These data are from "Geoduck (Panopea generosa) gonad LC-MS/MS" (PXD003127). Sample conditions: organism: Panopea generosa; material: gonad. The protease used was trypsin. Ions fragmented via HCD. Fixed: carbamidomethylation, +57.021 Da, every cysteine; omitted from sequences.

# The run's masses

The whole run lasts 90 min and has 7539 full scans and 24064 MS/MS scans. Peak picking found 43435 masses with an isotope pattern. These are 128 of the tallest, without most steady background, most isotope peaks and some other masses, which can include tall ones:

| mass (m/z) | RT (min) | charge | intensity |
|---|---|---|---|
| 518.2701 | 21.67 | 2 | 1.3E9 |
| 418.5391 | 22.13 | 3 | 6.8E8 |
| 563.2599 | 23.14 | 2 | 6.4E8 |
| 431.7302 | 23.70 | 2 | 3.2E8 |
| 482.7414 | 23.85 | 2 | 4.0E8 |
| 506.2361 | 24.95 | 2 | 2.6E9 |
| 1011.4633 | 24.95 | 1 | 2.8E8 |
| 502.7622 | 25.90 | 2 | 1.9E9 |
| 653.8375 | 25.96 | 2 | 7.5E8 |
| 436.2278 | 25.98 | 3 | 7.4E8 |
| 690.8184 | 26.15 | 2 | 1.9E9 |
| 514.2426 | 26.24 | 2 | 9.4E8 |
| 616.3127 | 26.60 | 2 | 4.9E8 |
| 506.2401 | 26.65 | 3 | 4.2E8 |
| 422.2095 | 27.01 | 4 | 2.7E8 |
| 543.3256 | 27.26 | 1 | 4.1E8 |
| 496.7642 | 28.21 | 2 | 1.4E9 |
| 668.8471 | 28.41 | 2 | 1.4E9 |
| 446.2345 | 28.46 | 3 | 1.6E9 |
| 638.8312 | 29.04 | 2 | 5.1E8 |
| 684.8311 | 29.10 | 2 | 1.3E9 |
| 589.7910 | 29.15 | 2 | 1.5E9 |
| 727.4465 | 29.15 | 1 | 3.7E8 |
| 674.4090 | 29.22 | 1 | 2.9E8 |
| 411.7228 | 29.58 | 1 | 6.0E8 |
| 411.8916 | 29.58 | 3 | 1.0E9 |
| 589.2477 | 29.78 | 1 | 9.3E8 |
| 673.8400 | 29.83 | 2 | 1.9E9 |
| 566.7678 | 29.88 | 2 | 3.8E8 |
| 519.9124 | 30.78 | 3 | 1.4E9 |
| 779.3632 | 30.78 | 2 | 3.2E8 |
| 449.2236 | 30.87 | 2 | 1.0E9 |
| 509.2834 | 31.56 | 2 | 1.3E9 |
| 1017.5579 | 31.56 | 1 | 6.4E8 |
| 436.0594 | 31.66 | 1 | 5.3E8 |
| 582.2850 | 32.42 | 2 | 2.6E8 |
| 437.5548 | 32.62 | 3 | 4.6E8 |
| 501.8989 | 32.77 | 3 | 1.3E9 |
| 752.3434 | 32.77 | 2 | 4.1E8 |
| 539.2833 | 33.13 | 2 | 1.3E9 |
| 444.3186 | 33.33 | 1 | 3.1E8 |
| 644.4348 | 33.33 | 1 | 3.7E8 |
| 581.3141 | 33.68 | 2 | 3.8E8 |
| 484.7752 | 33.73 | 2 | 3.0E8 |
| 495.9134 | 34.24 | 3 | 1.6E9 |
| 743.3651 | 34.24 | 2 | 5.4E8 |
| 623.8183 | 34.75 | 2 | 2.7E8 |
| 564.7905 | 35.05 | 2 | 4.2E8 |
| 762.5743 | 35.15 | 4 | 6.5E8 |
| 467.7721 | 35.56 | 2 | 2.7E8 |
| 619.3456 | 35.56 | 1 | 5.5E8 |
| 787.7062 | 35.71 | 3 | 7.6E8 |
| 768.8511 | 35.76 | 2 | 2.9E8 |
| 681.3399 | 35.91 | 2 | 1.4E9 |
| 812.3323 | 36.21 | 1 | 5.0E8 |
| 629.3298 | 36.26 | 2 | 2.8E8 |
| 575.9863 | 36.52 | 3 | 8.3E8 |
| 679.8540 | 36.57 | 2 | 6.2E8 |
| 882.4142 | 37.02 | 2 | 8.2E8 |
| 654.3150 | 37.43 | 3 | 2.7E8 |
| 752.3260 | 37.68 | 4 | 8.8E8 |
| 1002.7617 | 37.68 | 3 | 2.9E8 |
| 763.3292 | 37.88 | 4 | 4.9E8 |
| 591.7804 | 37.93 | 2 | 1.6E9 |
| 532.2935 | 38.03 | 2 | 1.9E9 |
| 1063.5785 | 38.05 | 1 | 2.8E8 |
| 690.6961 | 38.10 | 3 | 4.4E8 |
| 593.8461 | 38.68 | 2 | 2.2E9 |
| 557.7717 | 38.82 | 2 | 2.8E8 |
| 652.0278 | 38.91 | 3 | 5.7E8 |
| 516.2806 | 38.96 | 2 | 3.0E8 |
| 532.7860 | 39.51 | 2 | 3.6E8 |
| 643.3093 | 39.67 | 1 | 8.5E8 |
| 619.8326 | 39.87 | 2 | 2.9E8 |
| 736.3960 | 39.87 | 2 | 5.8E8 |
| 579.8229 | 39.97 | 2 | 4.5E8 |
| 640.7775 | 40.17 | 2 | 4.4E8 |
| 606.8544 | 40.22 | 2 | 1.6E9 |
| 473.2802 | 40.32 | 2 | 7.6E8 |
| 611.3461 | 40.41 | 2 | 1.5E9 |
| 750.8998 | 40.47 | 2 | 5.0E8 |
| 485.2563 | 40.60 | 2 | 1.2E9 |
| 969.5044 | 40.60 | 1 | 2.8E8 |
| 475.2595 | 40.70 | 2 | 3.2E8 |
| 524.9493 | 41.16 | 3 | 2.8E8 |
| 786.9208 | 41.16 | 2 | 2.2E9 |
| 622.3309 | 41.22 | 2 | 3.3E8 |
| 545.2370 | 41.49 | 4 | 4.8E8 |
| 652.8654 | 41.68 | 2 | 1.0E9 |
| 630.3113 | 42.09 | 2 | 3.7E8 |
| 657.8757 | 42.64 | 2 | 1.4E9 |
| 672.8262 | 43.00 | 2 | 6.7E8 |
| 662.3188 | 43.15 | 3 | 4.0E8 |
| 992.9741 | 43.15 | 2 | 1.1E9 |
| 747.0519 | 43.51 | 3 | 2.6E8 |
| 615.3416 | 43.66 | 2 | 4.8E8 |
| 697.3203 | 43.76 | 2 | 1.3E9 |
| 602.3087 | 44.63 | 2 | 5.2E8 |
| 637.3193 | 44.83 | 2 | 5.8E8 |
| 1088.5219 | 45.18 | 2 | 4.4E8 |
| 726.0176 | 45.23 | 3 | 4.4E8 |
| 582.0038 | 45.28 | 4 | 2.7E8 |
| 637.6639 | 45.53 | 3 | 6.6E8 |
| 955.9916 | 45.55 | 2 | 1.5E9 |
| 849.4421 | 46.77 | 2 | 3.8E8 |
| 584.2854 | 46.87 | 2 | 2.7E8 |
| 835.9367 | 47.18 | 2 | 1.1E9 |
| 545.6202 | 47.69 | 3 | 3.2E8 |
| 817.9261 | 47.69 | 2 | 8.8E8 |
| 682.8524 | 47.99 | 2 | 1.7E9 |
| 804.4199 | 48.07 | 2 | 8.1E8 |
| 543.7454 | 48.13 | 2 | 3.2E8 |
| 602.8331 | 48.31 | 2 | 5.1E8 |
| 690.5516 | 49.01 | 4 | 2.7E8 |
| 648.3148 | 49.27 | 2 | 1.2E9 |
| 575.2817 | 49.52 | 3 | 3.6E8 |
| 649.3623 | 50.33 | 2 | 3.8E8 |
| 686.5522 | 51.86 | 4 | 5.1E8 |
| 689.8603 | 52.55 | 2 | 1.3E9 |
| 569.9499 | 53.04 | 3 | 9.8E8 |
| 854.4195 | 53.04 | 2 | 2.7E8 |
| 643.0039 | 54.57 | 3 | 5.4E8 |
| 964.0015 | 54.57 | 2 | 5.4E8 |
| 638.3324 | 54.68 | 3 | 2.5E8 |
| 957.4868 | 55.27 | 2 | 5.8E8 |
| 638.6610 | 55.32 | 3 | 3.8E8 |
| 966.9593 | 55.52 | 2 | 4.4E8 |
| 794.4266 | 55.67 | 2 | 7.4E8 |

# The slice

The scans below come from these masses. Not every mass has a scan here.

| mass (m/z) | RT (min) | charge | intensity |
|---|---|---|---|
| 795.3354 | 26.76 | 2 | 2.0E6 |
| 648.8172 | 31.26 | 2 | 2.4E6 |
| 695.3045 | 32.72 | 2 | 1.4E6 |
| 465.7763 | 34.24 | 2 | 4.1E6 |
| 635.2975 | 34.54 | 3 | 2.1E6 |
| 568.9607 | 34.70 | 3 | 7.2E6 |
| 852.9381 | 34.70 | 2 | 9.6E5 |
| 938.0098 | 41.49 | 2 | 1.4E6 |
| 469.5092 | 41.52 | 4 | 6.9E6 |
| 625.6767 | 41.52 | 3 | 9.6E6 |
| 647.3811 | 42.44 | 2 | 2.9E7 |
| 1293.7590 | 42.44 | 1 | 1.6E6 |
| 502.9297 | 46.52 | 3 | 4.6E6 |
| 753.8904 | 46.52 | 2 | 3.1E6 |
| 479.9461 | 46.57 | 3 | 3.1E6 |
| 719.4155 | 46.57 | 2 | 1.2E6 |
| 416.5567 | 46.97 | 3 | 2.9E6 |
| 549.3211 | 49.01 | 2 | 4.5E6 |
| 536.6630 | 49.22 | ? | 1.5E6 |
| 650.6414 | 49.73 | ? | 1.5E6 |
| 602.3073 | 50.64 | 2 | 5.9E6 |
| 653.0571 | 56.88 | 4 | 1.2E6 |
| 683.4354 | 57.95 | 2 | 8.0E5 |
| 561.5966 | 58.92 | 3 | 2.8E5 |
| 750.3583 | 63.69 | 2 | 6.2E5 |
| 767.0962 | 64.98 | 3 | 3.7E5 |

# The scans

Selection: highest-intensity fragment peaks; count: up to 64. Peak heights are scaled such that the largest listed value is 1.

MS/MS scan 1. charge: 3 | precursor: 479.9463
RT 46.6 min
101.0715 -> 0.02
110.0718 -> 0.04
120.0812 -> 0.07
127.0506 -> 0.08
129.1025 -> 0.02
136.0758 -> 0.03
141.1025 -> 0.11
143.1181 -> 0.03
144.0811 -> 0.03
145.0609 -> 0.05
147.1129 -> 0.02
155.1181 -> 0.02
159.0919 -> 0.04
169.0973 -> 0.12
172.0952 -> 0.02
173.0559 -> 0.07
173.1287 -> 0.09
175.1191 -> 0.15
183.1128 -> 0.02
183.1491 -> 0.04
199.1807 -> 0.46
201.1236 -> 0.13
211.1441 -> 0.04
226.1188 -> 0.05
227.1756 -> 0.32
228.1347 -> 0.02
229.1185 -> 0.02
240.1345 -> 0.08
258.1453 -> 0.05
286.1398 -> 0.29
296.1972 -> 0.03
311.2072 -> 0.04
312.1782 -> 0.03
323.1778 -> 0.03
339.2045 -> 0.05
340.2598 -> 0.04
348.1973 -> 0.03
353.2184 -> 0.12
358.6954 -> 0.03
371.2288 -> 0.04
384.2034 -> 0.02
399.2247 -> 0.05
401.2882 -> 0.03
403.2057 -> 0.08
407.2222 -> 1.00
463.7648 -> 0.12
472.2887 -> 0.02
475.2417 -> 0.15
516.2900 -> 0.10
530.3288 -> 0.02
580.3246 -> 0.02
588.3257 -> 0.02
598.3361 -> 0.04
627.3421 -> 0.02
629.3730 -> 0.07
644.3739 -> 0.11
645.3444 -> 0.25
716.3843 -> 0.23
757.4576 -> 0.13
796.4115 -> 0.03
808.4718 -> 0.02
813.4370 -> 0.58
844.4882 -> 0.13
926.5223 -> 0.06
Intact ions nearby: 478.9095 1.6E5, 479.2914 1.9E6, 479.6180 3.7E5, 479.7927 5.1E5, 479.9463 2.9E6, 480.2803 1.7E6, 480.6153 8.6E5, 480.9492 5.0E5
Fragment annotation:
110.0718	H immonium
136.0758	Y immonium
141.1025	internal-PA-CO
145.0609	a2
169.0973	internal-PA
173.0559	b2
175.1191	y1
183.1491	internal-IP-CO
199.1807	internal-LI-CO
201.1236	internal-DL-CO
211.1441	internal-IP
226.1188	internal-PAG
227.1756	internal-LI
229.1185	internal-DL
258.1453	a3
286.1398	b3
312.1782	y2
323.1778	y5(2+)
339.2045	internal-IPAG
340.2598	internal-LII
358.6954	y6(2+)
371.2288	a4
399.2247	b4
407.2222	y7(2+)
463.7648	y8(2+)
475.2417	y3
588.3257	y4
645.3444	y5
716.3843	y6
796.4115	y7-NH3
813.4370	y7
926.5223	y8
Peptide: GDLIIIPAGIYHR (0.99)

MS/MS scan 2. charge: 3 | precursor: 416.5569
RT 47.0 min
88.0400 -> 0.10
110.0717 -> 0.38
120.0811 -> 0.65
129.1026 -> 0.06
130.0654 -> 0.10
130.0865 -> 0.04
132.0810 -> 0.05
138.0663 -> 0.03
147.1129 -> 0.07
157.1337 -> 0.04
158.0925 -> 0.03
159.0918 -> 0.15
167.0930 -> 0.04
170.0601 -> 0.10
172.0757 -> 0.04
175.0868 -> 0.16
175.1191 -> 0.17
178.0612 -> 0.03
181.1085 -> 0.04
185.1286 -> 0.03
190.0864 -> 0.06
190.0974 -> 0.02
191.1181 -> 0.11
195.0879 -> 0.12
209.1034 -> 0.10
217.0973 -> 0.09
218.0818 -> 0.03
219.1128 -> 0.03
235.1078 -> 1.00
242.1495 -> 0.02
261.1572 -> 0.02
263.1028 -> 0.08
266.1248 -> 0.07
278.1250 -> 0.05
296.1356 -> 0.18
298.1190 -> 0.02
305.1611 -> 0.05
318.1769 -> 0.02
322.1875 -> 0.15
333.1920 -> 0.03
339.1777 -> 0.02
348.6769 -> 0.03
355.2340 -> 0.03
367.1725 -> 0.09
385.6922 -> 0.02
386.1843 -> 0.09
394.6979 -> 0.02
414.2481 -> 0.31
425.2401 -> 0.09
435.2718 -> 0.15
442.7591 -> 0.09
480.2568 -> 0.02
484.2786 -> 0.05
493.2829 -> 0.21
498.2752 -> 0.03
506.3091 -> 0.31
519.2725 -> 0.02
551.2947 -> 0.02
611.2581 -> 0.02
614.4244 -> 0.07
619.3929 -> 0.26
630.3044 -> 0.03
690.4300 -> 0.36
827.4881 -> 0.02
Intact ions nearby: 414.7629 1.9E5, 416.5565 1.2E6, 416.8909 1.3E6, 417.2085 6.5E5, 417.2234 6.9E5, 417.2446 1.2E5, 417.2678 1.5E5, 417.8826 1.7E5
Fragment annotation:
88.0400	a1
110.0717	H immonium
120.0811	F immonium
157.1337	internal-AL-CO
158.0925	y1-NH3
167.0930	internal-GH-CO
175.1191	y1
181.1085	internal-HA-CO
185.1286	internal-AL
195.0879	internal-GH
209.1034	internal-HA
235.1078	a2
263.1028	b2
266.1248	internal-GHA
278.1250	internal-TGH-H2O
296.1356	internal-TGH
305.1611	y2-NH3
322.1875	y2
367.1725	internal-TGHA
414.2481	y7(2+)
435.2718	y3
442.7591	y8(2+)
484.2786	y9-H2O(2+)
493.2829	y9(2+)
506.3091	y4
611.2581	b6-H2O
619.3929	y5
690.4300	y6
827.4881	y7
Peptide: DFTGHALALFR (0.99)

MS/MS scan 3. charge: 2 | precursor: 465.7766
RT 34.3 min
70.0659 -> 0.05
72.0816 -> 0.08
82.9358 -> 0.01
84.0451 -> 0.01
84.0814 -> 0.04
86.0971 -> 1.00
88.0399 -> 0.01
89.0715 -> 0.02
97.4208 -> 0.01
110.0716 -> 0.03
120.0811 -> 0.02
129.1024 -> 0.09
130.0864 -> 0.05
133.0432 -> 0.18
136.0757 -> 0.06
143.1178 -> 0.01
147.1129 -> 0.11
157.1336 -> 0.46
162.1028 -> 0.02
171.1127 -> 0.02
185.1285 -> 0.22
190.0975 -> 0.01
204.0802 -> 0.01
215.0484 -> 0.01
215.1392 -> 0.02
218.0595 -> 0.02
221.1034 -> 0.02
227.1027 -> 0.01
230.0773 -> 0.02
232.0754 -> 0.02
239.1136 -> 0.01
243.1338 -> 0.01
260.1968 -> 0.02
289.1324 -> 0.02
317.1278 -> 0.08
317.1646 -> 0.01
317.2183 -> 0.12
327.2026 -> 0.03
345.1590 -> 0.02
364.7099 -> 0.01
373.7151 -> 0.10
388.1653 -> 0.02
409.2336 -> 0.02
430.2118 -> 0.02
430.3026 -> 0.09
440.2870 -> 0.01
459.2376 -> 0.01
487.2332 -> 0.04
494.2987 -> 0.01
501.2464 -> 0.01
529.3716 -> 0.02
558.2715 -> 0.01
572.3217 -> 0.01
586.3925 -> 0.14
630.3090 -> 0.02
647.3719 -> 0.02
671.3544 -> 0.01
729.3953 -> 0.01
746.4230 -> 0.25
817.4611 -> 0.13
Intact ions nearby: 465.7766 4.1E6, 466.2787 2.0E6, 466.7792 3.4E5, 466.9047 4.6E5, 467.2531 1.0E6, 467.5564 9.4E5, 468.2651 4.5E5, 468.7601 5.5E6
Fragment annotation:
72.0816	V immonium
84.0814	K-NH3 immonium
86.0971	L/I immonium
129.1024	y1-H2O
130.0864	y1-NH3
133.0432	C(cam) immonium
143.1178	internal-IG-CO
147.1129	y1
157.1336	a2
171.1127	internal-IG
185.1285	b2
204.0802	internal-AC-CO
218.0595	internal-CG
232.0754	internal-AC
260.1968	y2
317.1278	internal-CGV
317.1646	a3
317.2183	y3
327.2026	internal-GVIG
345.1590	b3
373.7151	y7(2+)
388.1653	internal-ACGV
409.2336	y8(2+)
430.2118	internal-CGVI
430.3026	y4
501.2464	b5
529.3716	y5
586.3925	y6
671.3544	b7
729.3953	y7-NH3
746.4230	y7
817.4611	y8
Peptide: IACGVIGIK (0.99)

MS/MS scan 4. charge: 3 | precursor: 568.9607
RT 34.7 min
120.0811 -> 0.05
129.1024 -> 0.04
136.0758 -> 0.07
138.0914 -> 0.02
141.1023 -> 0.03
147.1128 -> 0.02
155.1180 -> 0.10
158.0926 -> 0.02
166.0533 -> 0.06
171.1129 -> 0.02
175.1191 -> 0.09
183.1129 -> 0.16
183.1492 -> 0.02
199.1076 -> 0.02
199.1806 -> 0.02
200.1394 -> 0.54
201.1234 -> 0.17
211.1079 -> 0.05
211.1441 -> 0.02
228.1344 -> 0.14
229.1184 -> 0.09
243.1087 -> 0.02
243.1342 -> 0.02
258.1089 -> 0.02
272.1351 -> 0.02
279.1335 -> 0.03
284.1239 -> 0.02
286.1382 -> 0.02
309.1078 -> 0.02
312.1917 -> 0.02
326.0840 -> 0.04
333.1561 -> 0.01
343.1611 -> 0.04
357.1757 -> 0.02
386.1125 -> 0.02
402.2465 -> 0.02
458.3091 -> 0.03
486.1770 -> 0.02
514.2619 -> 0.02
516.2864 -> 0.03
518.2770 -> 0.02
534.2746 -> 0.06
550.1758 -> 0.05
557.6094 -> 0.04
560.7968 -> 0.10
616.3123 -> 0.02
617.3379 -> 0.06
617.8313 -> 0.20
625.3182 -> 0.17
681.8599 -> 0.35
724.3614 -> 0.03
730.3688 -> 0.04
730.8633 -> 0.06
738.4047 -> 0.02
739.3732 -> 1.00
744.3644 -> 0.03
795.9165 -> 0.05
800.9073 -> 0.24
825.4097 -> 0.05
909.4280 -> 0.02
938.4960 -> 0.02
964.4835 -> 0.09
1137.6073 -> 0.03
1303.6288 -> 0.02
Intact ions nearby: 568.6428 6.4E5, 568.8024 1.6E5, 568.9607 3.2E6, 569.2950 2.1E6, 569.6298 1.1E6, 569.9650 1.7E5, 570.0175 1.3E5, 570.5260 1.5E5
Fragment annotation:
136.0758	Y immonium
158.0926	y1-NH3
175.1191	y1
200.1394	a2
201.1234	internal-LD-CO
211.1079	b2-NH3
228.1344	b2
229.1184	internal-LD
243.1342	internal-IE
272.1351	y2-NH3
343.1611	b3
402.2465	y3
514.2619	internal-DIER
516.2864	y4
560.7968	y9(2+)
616.3123	y10-H2O(2+)
617.3379	y5
625.3182	y10(2+)
681.8599	y11(2+)
724.3614	b6-NH3
730.3688	y12-H2O(2+)
730.8633	y12-NH3(2+)
739.3732	y12(2+)
795.9165	y13(2+)
964.4835	y8
1303.6288	b11
Peptide: NLDIERPSYTNLNR (0.99)

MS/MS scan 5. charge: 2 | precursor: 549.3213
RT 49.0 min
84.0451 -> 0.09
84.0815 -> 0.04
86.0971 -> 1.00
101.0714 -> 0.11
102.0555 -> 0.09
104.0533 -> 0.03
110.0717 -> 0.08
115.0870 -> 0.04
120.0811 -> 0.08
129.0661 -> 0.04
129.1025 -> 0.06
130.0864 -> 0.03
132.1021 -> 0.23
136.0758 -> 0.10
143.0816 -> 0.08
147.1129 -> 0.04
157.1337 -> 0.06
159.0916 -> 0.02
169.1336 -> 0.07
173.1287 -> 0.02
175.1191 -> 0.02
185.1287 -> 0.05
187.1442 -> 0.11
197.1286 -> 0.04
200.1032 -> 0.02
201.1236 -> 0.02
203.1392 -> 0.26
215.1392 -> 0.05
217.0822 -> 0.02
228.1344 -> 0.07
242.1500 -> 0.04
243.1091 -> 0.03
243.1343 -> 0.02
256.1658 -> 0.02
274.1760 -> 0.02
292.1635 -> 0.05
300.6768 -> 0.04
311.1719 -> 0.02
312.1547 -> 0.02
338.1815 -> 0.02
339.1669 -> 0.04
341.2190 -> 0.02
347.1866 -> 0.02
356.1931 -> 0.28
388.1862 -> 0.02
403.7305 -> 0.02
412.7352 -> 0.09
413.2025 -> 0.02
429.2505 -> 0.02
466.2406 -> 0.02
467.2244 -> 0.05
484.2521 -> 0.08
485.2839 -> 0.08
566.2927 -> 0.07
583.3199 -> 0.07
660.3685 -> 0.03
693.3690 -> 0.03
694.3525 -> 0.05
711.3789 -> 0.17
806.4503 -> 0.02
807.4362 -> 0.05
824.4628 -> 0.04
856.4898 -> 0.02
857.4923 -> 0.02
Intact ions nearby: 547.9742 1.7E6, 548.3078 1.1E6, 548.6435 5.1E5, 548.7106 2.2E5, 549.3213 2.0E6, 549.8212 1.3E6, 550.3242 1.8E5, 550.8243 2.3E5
Fragment annotation:
84.0451	Q-NH3 immonium
86.0971	L/I immonium
101.0714	a1
115.0870	internal-AA-CO
132.1021	y1
143.0816	internal-AA
185.1287	y2-H2O
203.1392	y2
228.1344	internal-NL
242.1500	internal-LQ
243.1091	b2
256.1658	y3-H2O
274.1760	y3
338.1815	b3-H2O
339.1669	b3-NH3
341.2190	internal-LQV
356.1931	b3
466.2406	b4-H2O
467.2244	b4-NH3
484.2521	b4
566.2927	b5-NH3
583.3199	b5
693.3690	b6-H2O
694.3525	b6-NH3
711.3789	b6
806.4503	b7-H2O
807.4362	b7-NH3
824.4628	b7
Peptide: QNLQVQLAAI (0.99)

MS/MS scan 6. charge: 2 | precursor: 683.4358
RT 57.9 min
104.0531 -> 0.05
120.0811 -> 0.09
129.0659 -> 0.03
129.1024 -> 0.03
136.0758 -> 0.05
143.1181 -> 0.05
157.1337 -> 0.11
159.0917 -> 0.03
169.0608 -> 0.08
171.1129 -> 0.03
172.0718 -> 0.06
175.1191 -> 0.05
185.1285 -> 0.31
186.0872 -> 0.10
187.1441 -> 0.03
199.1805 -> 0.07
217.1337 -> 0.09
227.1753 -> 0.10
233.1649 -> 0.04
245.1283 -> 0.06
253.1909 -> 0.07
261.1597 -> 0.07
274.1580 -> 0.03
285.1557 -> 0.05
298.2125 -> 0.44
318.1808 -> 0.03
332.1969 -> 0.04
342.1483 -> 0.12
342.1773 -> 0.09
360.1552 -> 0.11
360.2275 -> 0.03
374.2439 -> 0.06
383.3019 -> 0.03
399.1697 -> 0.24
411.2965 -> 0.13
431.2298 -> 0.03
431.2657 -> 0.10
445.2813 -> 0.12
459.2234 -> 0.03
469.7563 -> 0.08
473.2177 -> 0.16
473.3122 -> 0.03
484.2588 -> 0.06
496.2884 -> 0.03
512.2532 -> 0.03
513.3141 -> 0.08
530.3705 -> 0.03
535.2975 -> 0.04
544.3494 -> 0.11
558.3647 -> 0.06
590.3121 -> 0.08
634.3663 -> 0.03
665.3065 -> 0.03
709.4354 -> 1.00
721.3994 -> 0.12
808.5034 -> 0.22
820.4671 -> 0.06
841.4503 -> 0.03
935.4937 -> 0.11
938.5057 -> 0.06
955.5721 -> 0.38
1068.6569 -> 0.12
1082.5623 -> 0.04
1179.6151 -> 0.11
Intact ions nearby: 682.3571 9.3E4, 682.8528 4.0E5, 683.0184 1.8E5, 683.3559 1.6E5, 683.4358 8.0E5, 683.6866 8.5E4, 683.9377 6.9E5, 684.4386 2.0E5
Fragment annotation:
120.0811	F immonium
157.1337	a2
175.1191	y1
185.1285	b2
199.1805	internal-II-CO
227.1753	internal-II
233.1649	internal-IF-CO
261.1597	internal-IF
298.2125	b3
360.2275	internal-IFV
374.2439	internal-IIF
383.3019	a4
411.2965	b4
473.3122	internal-IIFV
496.2884	y4-NH3
513.3141	y4
530.3705	a5
558.3647	b5
709.4354	y6
808.5034	y7
955.5721	y8
1068.6569	y9
Peptide: AIIIFVPVPQLR (0.99)

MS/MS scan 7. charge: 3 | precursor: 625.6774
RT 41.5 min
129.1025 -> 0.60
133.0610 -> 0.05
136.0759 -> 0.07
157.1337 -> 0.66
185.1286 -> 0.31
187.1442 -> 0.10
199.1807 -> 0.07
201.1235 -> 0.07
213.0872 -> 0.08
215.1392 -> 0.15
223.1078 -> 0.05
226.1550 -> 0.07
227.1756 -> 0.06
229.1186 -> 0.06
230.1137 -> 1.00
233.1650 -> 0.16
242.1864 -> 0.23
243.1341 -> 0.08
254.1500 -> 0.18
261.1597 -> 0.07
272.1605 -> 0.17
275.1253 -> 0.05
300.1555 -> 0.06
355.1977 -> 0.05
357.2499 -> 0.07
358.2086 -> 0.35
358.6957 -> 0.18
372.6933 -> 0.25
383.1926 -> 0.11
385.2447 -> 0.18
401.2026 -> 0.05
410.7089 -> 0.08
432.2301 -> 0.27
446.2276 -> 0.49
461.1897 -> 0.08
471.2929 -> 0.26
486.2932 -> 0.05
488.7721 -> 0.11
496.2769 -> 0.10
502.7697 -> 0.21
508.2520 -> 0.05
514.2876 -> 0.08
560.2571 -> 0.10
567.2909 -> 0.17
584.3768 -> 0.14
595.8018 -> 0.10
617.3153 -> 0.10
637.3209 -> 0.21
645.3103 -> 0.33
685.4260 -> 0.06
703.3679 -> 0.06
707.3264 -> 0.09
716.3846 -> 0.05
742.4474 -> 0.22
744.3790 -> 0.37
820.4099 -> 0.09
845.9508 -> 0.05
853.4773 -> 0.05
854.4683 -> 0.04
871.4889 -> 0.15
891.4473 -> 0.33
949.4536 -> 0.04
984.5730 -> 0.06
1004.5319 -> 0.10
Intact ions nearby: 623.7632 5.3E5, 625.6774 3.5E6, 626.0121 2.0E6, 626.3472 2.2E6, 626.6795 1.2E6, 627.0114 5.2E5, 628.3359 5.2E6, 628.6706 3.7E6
Fragment annotation:
133.0610	y1
157.1337	a2
185.1286	b2
187.1442	internal-TL-CO
199.1807	internal-LL-CO
213.0872	y2-NH3
215.1392	internal-TL
226.1550	internal-KP
227.1756	internal-LL
230.1137	y2
233.1650	internal-FL-CO
242.1864	internal-LK
243.1341	internal-LE
254.1500	internal-GTL-H2O
261.1597	internal-FL
272.1605	internal-GTL
275.1253	internal-HH
300.1555	internal-LAD
358.2086	y3
372.6933	b7(2+)
385.2447	internal-GTLL
401.2026	internal-LEGT
446.2276	b8(2+)
461.1897	internal-ADHH
471.2929	y4
502.7697	b9(2+)
508.2520	b5
567.2909	b10(2+)
584.3768	y5
595.8018	b11(2+)
617.3153	a6
637.3209	b12-H2O(2+)
645.3103	b6
685.4260	y6
716.3846	a7
742.4474	y7
744.3790	b7
845.9508	y15(2+)
853.4773	y8-H2O
854.4683	y8-NH3
871.4889	y8
891.4473	b8
984.5730	y9
1004.5319	b9
Peptide: ALADHHVFLEGTLLKPN (0.99)

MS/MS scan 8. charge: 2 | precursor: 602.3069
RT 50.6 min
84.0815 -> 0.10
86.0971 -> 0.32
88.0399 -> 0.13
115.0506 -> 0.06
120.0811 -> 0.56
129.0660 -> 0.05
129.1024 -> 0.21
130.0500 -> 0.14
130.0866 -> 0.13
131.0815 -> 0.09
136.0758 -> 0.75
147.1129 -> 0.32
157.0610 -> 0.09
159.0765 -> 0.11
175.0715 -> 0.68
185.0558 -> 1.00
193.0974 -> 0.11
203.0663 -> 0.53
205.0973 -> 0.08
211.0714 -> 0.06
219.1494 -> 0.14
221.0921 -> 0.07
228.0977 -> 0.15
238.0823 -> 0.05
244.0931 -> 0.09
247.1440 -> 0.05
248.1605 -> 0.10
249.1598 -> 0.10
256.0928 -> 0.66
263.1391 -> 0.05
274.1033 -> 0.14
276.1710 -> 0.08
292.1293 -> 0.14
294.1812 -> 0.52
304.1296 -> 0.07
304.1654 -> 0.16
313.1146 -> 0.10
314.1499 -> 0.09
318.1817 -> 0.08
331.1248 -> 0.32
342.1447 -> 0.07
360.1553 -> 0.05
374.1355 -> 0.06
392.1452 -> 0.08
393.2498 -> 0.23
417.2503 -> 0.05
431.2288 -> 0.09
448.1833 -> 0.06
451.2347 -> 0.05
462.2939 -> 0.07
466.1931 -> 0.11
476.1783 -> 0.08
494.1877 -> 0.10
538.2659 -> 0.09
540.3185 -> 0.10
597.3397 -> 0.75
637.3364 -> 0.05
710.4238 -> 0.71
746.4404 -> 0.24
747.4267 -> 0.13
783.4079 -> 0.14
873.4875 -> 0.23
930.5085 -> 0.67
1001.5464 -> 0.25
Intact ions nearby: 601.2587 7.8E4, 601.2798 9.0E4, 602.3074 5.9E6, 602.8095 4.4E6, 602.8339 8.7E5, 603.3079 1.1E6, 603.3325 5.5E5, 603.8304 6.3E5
Fragment annotation:
84.0815	K-NH3 immonium
86.0971	L/I immonium
88.0399	a1
120.0811	F immonium
129.0660	internal-AG
129.1024	y1-H2O
130.0866	y1-NH3
131.0815	internal-SA-CO
136.0758	Y immonium
147.1129	y1
159.0765	internal-SA
175.0715	a2
185.0558	b2-H2O
193.0974	internal-GY-CO
203.0663	b2
205.0973	internal-GF
219.1494	internal-FV-CO
221.0921	internal-GY
247.1440	internal-FV
256.0928	b3-H2O
274.1033	b3
276.1710	y2-H2O
292.1293	internal-AGY
294.1812	y2
304.1654	internal-GFV
313.1146	b4-H2O
318.1817	internal-IGF
331.1248	b4
393.2498	y3
417.2503	internal-IGFV
451.2347	internal-GFVF
466.1931	a5
476.1783	b5-H2O
494.1877	b5
540.3185	y4
597.3397	y5
710.4238	y6
873.4875	y7
930.5085	y8
1001.5464	y9
Peptide: DSAGYIGFVFK (0.99)

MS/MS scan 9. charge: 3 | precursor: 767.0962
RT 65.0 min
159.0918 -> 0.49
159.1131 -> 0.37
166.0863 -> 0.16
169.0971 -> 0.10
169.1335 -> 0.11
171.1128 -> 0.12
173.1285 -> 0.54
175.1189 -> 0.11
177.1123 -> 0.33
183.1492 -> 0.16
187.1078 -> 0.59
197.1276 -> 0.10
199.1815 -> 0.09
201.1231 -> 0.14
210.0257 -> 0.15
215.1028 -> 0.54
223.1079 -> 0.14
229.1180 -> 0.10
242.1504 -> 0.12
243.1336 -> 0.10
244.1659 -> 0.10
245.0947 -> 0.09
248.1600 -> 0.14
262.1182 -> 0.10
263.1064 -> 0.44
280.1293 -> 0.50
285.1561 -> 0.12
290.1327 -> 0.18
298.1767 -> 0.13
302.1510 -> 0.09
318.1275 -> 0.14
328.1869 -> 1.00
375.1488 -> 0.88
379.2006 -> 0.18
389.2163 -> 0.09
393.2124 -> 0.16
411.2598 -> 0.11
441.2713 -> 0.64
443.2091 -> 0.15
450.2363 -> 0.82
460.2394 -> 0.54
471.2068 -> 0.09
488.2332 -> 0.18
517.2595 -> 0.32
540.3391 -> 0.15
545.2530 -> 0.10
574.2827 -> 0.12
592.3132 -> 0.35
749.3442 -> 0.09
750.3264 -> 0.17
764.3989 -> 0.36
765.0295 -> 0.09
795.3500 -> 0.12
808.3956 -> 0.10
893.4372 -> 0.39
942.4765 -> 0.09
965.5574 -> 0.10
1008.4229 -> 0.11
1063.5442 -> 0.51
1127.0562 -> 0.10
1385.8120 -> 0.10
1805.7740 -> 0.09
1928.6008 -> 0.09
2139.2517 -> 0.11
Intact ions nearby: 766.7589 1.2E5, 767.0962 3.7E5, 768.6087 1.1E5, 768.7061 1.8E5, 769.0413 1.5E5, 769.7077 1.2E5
Fragment annotation:
187.1078	a2
215.1028	b2
248.1600	y2
285.1561	internal-AGGV
298.1767	internal-PLS
328.1869	b3
379.2006	y3
411.2598	internal-PLSL
441.2713	b4
540.3391	b5
592.3132	y6
764.3989	y8
893.4372	y9
1063.5442	y11
Peptide: DVLLVDVAPLSLGIETAGGVMTK at M+1 (0.90)

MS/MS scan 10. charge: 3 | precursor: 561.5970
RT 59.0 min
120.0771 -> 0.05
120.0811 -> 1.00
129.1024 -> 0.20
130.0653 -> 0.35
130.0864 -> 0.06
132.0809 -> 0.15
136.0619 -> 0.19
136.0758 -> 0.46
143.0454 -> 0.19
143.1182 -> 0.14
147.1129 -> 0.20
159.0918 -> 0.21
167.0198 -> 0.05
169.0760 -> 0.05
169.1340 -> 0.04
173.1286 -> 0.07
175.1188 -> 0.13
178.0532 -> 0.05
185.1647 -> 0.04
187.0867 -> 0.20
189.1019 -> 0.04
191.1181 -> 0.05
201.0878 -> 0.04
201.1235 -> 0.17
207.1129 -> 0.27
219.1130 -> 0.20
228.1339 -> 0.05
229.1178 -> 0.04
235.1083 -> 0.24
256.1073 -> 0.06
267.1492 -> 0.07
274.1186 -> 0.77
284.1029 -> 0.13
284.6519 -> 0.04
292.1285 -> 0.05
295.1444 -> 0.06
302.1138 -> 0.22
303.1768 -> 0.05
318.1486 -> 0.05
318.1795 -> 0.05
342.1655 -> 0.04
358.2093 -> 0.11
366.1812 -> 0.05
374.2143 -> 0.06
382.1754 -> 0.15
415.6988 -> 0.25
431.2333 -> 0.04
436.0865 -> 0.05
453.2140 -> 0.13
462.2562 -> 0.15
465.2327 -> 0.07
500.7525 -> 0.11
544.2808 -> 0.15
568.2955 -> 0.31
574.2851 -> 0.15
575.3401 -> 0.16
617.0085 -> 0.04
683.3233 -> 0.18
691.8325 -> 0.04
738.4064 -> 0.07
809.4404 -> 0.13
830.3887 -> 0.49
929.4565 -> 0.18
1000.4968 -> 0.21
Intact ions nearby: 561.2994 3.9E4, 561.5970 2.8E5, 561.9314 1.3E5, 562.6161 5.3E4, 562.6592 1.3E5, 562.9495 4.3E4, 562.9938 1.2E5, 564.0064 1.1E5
Fragment annotation:
120.0811	F immonium
159.0918	W immonium
175.1188	y1
191.1181	internal-FA-CO
207.1129	internal-SF-CO
219.1130	internal-FA
235.1083	internal-SF
267.1492	internal-FF-CO
274.1186	a2
284.1029	b2-H2O
284.6519	y6(2+)
295.1444	internal-FF
302.1138	b2
303.1768	y3
318.1795	internal-FAV
342.1655	y7(2+)
366.1812	internal-FFA
374.2143	y4
382.1754	internal-SFF
415.6988	y8(2+)
453.2140	internal-SFFA
465.2327	y9(2+)
500.7525	y10(2+)
568.2955	y6
574.2851	y11(2+)
683.3233	y7
830.3887	y8
929.4565	y9
1000.4968	y10
Peptide: DWSFFAVFDGHAGAR (0.99)

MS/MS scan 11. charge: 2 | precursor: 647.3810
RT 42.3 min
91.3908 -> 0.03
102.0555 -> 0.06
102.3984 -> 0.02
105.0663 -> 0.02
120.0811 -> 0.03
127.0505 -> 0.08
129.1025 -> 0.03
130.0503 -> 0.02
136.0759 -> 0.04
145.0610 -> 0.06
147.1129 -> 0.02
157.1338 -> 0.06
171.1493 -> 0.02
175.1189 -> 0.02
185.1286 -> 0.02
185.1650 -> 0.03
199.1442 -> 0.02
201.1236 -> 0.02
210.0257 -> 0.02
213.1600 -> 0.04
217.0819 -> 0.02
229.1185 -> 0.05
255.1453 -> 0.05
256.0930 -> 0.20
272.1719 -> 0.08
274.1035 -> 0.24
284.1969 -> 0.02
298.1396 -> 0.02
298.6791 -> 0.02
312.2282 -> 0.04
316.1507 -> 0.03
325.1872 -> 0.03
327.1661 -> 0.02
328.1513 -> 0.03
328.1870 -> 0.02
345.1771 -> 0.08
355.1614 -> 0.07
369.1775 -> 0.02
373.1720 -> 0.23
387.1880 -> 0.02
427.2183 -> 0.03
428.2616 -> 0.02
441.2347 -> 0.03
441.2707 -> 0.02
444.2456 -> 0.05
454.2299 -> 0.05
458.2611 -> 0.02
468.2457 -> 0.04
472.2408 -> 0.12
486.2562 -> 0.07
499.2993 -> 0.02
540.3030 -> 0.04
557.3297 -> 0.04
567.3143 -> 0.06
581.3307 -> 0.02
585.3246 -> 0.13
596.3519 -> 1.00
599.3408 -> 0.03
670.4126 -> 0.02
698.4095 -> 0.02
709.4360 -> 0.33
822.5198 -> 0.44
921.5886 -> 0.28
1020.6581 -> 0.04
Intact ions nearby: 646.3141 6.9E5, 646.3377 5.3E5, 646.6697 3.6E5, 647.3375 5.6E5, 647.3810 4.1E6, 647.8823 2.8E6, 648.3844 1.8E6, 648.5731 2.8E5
Fragment annotation:
171.1493	internal-VV-CO
175.1189	y1
185.1650	internal-VL-CO
199.1442	internal-VV
213.1600	internal-VL
255.1453	y2-NH3
256.0930	b3-H2O
272.1719	y2
274.1035	b3
298.6791	y6(2+)
312.2282	internal-VVL
325.1872	internal-PAGV
345.1771	a4
355.1614	b4-H2O
373.1720	b4
428.2616	y4
444.2456	a5
454.2299	b5-H2O
472.2408	b5
499.2993	y5
557.3297	a6
567.3143	b6-H2O
585.3246	b6
596.3519	y6
670.4126	a7
698.4095	b7
709.4360	y7
822.5198	y8
921.5886	y9
1020.6581	y10
Peptide: DASVVLIPAGVPR (0.99)

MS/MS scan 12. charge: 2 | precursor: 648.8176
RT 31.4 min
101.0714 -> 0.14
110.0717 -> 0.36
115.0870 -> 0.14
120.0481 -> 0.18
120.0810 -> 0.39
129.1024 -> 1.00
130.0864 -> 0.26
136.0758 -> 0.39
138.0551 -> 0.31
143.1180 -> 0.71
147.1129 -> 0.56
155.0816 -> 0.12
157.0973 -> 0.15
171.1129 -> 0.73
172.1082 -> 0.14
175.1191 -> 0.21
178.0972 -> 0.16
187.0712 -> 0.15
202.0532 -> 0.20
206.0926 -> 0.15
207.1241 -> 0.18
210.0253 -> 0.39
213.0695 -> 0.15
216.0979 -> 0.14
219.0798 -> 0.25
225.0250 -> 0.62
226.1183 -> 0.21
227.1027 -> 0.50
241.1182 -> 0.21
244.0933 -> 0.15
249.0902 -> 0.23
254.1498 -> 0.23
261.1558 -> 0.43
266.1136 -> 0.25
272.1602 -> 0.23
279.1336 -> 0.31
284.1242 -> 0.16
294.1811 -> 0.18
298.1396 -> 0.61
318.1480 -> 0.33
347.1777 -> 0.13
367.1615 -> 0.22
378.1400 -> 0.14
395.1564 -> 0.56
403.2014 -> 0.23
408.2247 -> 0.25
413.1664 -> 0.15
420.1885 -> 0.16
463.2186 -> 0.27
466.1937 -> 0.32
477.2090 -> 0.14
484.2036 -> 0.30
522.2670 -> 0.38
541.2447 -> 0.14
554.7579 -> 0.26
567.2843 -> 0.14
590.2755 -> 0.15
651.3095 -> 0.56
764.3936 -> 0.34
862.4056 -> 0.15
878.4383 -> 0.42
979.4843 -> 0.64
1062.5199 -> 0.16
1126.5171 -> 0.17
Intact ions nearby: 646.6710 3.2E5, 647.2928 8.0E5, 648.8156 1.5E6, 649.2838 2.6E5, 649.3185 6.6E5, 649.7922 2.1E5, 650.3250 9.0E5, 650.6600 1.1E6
Fragment annotation:
120.0810	F immonium
129.1024	y1-H2O
130.0864	y1-NH3
143.1180	a2
147.1129	y1
171.1129	b2
254.1498	b3-CH4SO
261.1558	y2
318.1480	b3
408.2247	y3
522.2670	y4
554.7579	y9-H2O(2+)
590.2755	y10-H2O(2+)
651.3095	y5
764.3936	y6
878.4383	y7
979.4843	y8
1062.5199	y9-CH4SO
1126.5171	y9
Peptide: VAM(ox)TNIENFNK (0.99)

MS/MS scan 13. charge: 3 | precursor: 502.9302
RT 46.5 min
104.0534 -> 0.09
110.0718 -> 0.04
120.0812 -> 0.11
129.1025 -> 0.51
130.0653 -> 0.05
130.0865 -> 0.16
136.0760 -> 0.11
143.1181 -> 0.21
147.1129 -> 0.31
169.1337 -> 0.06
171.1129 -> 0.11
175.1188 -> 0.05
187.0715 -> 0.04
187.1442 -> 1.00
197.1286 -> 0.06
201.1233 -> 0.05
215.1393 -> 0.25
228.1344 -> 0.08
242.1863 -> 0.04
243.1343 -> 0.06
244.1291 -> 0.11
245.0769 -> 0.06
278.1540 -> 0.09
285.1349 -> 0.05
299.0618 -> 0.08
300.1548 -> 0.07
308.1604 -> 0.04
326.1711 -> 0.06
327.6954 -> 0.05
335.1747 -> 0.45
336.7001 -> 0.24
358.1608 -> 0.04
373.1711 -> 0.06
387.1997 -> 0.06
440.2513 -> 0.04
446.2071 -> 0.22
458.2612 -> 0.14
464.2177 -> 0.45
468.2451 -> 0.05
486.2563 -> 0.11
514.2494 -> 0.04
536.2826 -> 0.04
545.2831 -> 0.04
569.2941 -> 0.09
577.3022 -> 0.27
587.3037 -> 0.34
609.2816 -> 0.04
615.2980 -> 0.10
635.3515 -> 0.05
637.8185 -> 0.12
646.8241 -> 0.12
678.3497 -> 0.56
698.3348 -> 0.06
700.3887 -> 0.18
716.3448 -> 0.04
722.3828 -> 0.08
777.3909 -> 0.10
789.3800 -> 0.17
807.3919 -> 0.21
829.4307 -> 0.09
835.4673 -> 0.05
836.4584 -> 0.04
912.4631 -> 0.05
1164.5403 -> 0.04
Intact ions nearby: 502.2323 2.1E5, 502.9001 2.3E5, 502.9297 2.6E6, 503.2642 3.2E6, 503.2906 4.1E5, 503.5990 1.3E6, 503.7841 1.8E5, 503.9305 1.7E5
Fragment annotation:
104.0534	M immonium
129.1025	y1-H2O
130.0865	y1-NH3
147.1129	y1
187.0715	internal-EG
187.1442	a2
197.1286	b2-H2O
215.1393	b2
242.1863	internal-LK
243.1343	internal-EL
244.1291	internal-KD
245.0769	internal-DE
278.1540	y2
300.1548	internal-IEG
335.1747	y3
358.1608	internal-DEL
373.1711	internal-KDE
440.2513	b4-H2O
446.2071	y4-H2O
458.2612	b4
464.2177	y4
486.2563	internal-LKDE
569.2941	b5-H2O
577.3022	y5
587.3037	b5
637.8185	y11-H2O(2+)
646.8241	y11(2+)
678.3497	y6
700.3887	b6
789.3800	y7-H2O
807.3919	y7
829.4307	b7
912.4631	b8-H2O
1164.5403	y10
Peptide: TLKDELETIEGMK (0.99)

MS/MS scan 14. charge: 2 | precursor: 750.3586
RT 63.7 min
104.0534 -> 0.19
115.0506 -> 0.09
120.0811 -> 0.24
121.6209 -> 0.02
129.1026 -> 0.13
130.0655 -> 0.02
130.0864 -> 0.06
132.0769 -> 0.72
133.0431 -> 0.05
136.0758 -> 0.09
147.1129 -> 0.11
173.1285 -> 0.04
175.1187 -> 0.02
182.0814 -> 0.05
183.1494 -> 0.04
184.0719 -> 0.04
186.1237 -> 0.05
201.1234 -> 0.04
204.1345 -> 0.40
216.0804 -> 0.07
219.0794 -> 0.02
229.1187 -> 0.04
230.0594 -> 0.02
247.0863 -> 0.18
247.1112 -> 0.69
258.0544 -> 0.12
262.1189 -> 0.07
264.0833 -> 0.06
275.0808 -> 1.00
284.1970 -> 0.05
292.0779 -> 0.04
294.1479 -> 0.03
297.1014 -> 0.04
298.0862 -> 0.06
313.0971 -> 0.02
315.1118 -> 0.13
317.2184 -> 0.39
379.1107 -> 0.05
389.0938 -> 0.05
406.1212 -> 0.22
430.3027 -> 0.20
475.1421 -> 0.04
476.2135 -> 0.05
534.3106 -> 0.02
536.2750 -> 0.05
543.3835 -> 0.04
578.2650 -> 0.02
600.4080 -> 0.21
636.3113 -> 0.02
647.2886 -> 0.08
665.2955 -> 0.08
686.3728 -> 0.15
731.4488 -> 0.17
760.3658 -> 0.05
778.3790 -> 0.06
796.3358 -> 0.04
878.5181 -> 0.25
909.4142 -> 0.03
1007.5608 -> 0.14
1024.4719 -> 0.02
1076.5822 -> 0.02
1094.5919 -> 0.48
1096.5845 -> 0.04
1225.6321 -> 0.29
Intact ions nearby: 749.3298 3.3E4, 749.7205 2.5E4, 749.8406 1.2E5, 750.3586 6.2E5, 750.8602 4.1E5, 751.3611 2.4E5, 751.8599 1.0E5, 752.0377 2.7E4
Fragment annotation:
104.0534	M immonium
120.0811	F immonium
129.1026	y1-H2O
130.0864	y1-NH3
133.0431	C(cam) immonium
147.1129	y1
186.1237	y2-H2O
204.1345	y2
219.0794	internal-MS
247.0863	a2
258.0544	b2-NH3
264.0833	internal-CM-CO
275.0808	b2
284.1970	internal-GLI
292.0779	internal-CM
317.2184	y3
379.1107	internal-CMS
389.0938	b3-NH3
406.1212	b3
430.3027	y4
475.1421	b4-H2O
543.3835	y5
600.4080	y6
731.4488	y7
878.5181	y8
1007.5608	y9
1076.5822	y10-H2O
1094.5919	y10
1225.6321	y11
Peptide: NCMSEFMGLILGK (0.99)

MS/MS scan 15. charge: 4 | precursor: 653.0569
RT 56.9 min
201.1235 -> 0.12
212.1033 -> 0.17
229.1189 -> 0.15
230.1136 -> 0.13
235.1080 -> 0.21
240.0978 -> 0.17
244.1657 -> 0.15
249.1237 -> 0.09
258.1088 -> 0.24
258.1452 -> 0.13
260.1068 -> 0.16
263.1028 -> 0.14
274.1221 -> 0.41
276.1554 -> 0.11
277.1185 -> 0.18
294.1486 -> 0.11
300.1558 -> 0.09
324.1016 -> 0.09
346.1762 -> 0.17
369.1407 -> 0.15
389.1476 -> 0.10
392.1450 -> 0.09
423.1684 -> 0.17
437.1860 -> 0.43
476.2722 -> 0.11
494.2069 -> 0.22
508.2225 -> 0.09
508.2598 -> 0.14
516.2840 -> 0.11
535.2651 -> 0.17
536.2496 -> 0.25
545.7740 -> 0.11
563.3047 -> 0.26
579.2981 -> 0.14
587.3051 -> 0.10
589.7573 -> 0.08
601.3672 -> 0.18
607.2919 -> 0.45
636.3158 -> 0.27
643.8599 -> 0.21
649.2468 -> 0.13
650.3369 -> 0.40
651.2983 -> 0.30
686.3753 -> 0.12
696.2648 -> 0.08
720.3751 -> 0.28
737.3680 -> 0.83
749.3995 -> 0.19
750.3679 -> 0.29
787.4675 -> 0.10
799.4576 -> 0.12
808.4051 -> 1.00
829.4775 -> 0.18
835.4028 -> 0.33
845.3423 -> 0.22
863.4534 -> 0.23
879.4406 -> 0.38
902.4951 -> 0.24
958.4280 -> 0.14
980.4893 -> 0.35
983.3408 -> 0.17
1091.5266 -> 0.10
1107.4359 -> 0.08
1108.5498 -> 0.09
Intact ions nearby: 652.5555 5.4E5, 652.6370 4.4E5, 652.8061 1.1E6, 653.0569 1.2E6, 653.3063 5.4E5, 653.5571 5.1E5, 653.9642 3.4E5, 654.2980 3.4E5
Fragment annotation:
201.1235	internal-SL
212.1033	internal-QT-H2O
229.1189	internal-LD
230.1136	internal-QT
235.1080	internal-DF-CO
240.0978	internal-EQ-H2O
249.1237	internal-FE-CO
258.1088	internal-EQ
258.1452	y2-H2O
260.1068	internal-MQ
263.1028	internal-DF
274.1221	b2
276.1554	y2
277.1185	internal-FE
300.1558	internal-ALD
324.1016	internal-CY
389.1476	internal-QEM
392.1450	internal-DFE
423.1684	internal-CYV
437.1860	b3
476.2722	y4
494.2069	internal-CYVA
508.2598	a4
536.2496	b4
545.7740	y11-H2O(2+)
563.3047	y5
579.2981	a5
607.2919	b5
650.3369	y6
720.3751	b6
737.3680	y7
808.4051	y8
835.4028	b7
879.4406	y9
980.4893	y10
1091.5266	y11-NH3
1108.5498	y11
Peptide: LCYVALDFEQEMQTAASSSSLEK at M+2 (0.99)

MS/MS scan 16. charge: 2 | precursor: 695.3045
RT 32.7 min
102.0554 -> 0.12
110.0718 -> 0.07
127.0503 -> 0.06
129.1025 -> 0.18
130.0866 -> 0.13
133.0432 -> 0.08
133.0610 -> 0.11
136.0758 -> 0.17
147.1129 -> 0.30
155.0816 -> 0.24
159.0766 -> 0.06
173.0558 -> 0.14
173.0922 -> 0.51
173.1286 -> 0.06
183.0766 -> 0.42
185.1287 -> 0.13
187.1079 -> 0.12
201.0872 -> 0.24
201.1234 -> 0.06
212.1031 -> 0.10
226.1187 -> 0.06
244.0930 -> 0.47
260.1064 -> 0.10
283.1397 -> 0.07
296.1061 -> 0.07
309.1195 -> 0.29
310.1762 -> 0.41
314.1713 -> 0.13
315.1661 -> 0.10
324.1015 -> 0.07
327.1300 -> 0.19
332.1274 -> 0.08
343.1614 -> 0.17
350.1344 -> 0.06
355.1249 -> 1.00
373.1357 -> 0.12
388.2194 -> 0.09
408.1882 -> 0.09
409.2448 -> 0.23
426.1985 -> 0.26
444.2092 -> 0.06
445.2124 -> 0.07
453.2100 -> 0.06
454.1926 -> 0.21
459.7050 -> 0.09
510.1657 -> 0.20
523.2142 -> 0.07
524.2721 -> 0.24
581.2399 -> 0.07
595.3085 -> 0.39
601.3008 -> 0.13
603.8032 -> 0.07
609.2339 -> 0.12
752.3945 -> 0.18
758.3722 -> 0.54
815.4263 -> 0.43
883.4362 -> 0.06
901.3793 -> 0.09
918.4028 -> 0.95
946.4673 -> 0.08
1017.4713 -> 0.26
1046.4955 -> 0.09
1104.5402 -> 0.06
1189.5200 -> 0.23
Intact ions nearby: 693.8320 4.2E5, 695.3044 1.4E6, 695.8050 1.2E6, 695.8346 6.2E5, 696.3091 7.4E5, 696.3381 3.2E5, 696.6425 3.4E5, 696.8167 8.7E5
Fragment annotation:
102.0554	a1
129.1025	y1-H2O
130.0866	y1-NH3
133.0432	C(cam) immonium
136.0758	Y immonium
147.1129	y1
173.0558	internal-GD
173.0922	a2
183.0766	b2-H2O
201.0872	b2
244.0930	internal-AGD
260.1064	internal-VC
296.1061	internal-CY-CO
310.1762	y2
324.1015	internal-CY
343.1614	internal-AGDV
350.1344	internal-YAD
355.1249	b4-H2O
373.1357	b4
409.2448	y3
454.1926	b5-H2O
459.7050	y7(2+)
510.1657	internal-CYAD
524.2721	y4
595.3085	y5
758.3722	y6
901.3793	y7-NH3
918.4028	y7
1017.4713	y8
1189.5200	y10
Peptide: EAGDVCYADVYK (0.99)

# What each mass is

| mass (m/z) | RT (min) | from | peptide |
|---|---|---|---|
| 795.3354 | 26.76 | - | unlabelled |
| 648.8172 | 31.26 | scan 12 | VAM(ox)TNIENFNK |
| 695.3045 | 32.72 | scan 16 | EAGDVCYADVYK |
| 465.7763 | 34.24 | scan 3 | IACGVIGIK |
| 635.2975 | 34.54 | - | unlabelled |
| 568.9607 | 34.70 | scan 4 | NLDIERPSYTNLNR |
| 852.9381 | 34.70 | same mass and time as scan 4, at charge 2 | NLDIERPSYTNLNR |
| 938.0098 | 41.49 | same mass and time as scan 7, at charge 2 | ALADHHVFLEGTLLKPN |
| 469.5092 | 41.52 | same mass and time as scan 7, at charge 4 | ALADHHVFLEGTLLKPN |
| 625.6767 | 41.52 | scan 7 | ALADHHVFLEGTLLKPN |
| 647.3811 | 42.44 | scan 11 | DASVVLIPAGVPR |
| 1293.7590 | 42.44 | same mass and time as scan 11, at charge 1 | DASVVLIPAGVPR |
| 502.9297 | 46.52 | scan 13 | TLKDELETIEGMK |
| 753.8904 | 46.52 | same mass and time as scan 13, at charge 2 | TLKDELETIEGMK |
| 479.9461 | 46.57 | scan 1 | GDLIIIPAGIYHR |
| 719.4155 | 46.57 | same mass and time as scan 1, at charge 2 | GDLIIIPAGIYHR |
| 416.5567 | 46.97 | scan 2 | DFTGHALALFR |
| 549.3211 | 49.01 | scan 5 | QNLQVQLAAI |
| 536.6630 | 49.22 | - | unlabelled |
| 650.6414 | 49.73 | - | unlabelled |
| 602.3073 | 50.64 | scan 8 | DSAGYIGFVFK |
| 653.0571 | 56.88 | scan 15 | LCYVALDFEQEMQTAASSSSLEK at M+2 |
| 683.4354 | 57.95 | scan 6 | AIIIFVPVPQLR |
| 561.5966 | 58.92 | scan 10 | DWSFFAVFDGHAGAR |
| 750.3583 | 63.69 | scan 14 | NCMSEFMGLILGK |
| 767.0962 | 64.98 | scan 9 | DVLLVDVAPLSLGIETAGGVMTK at M+1 |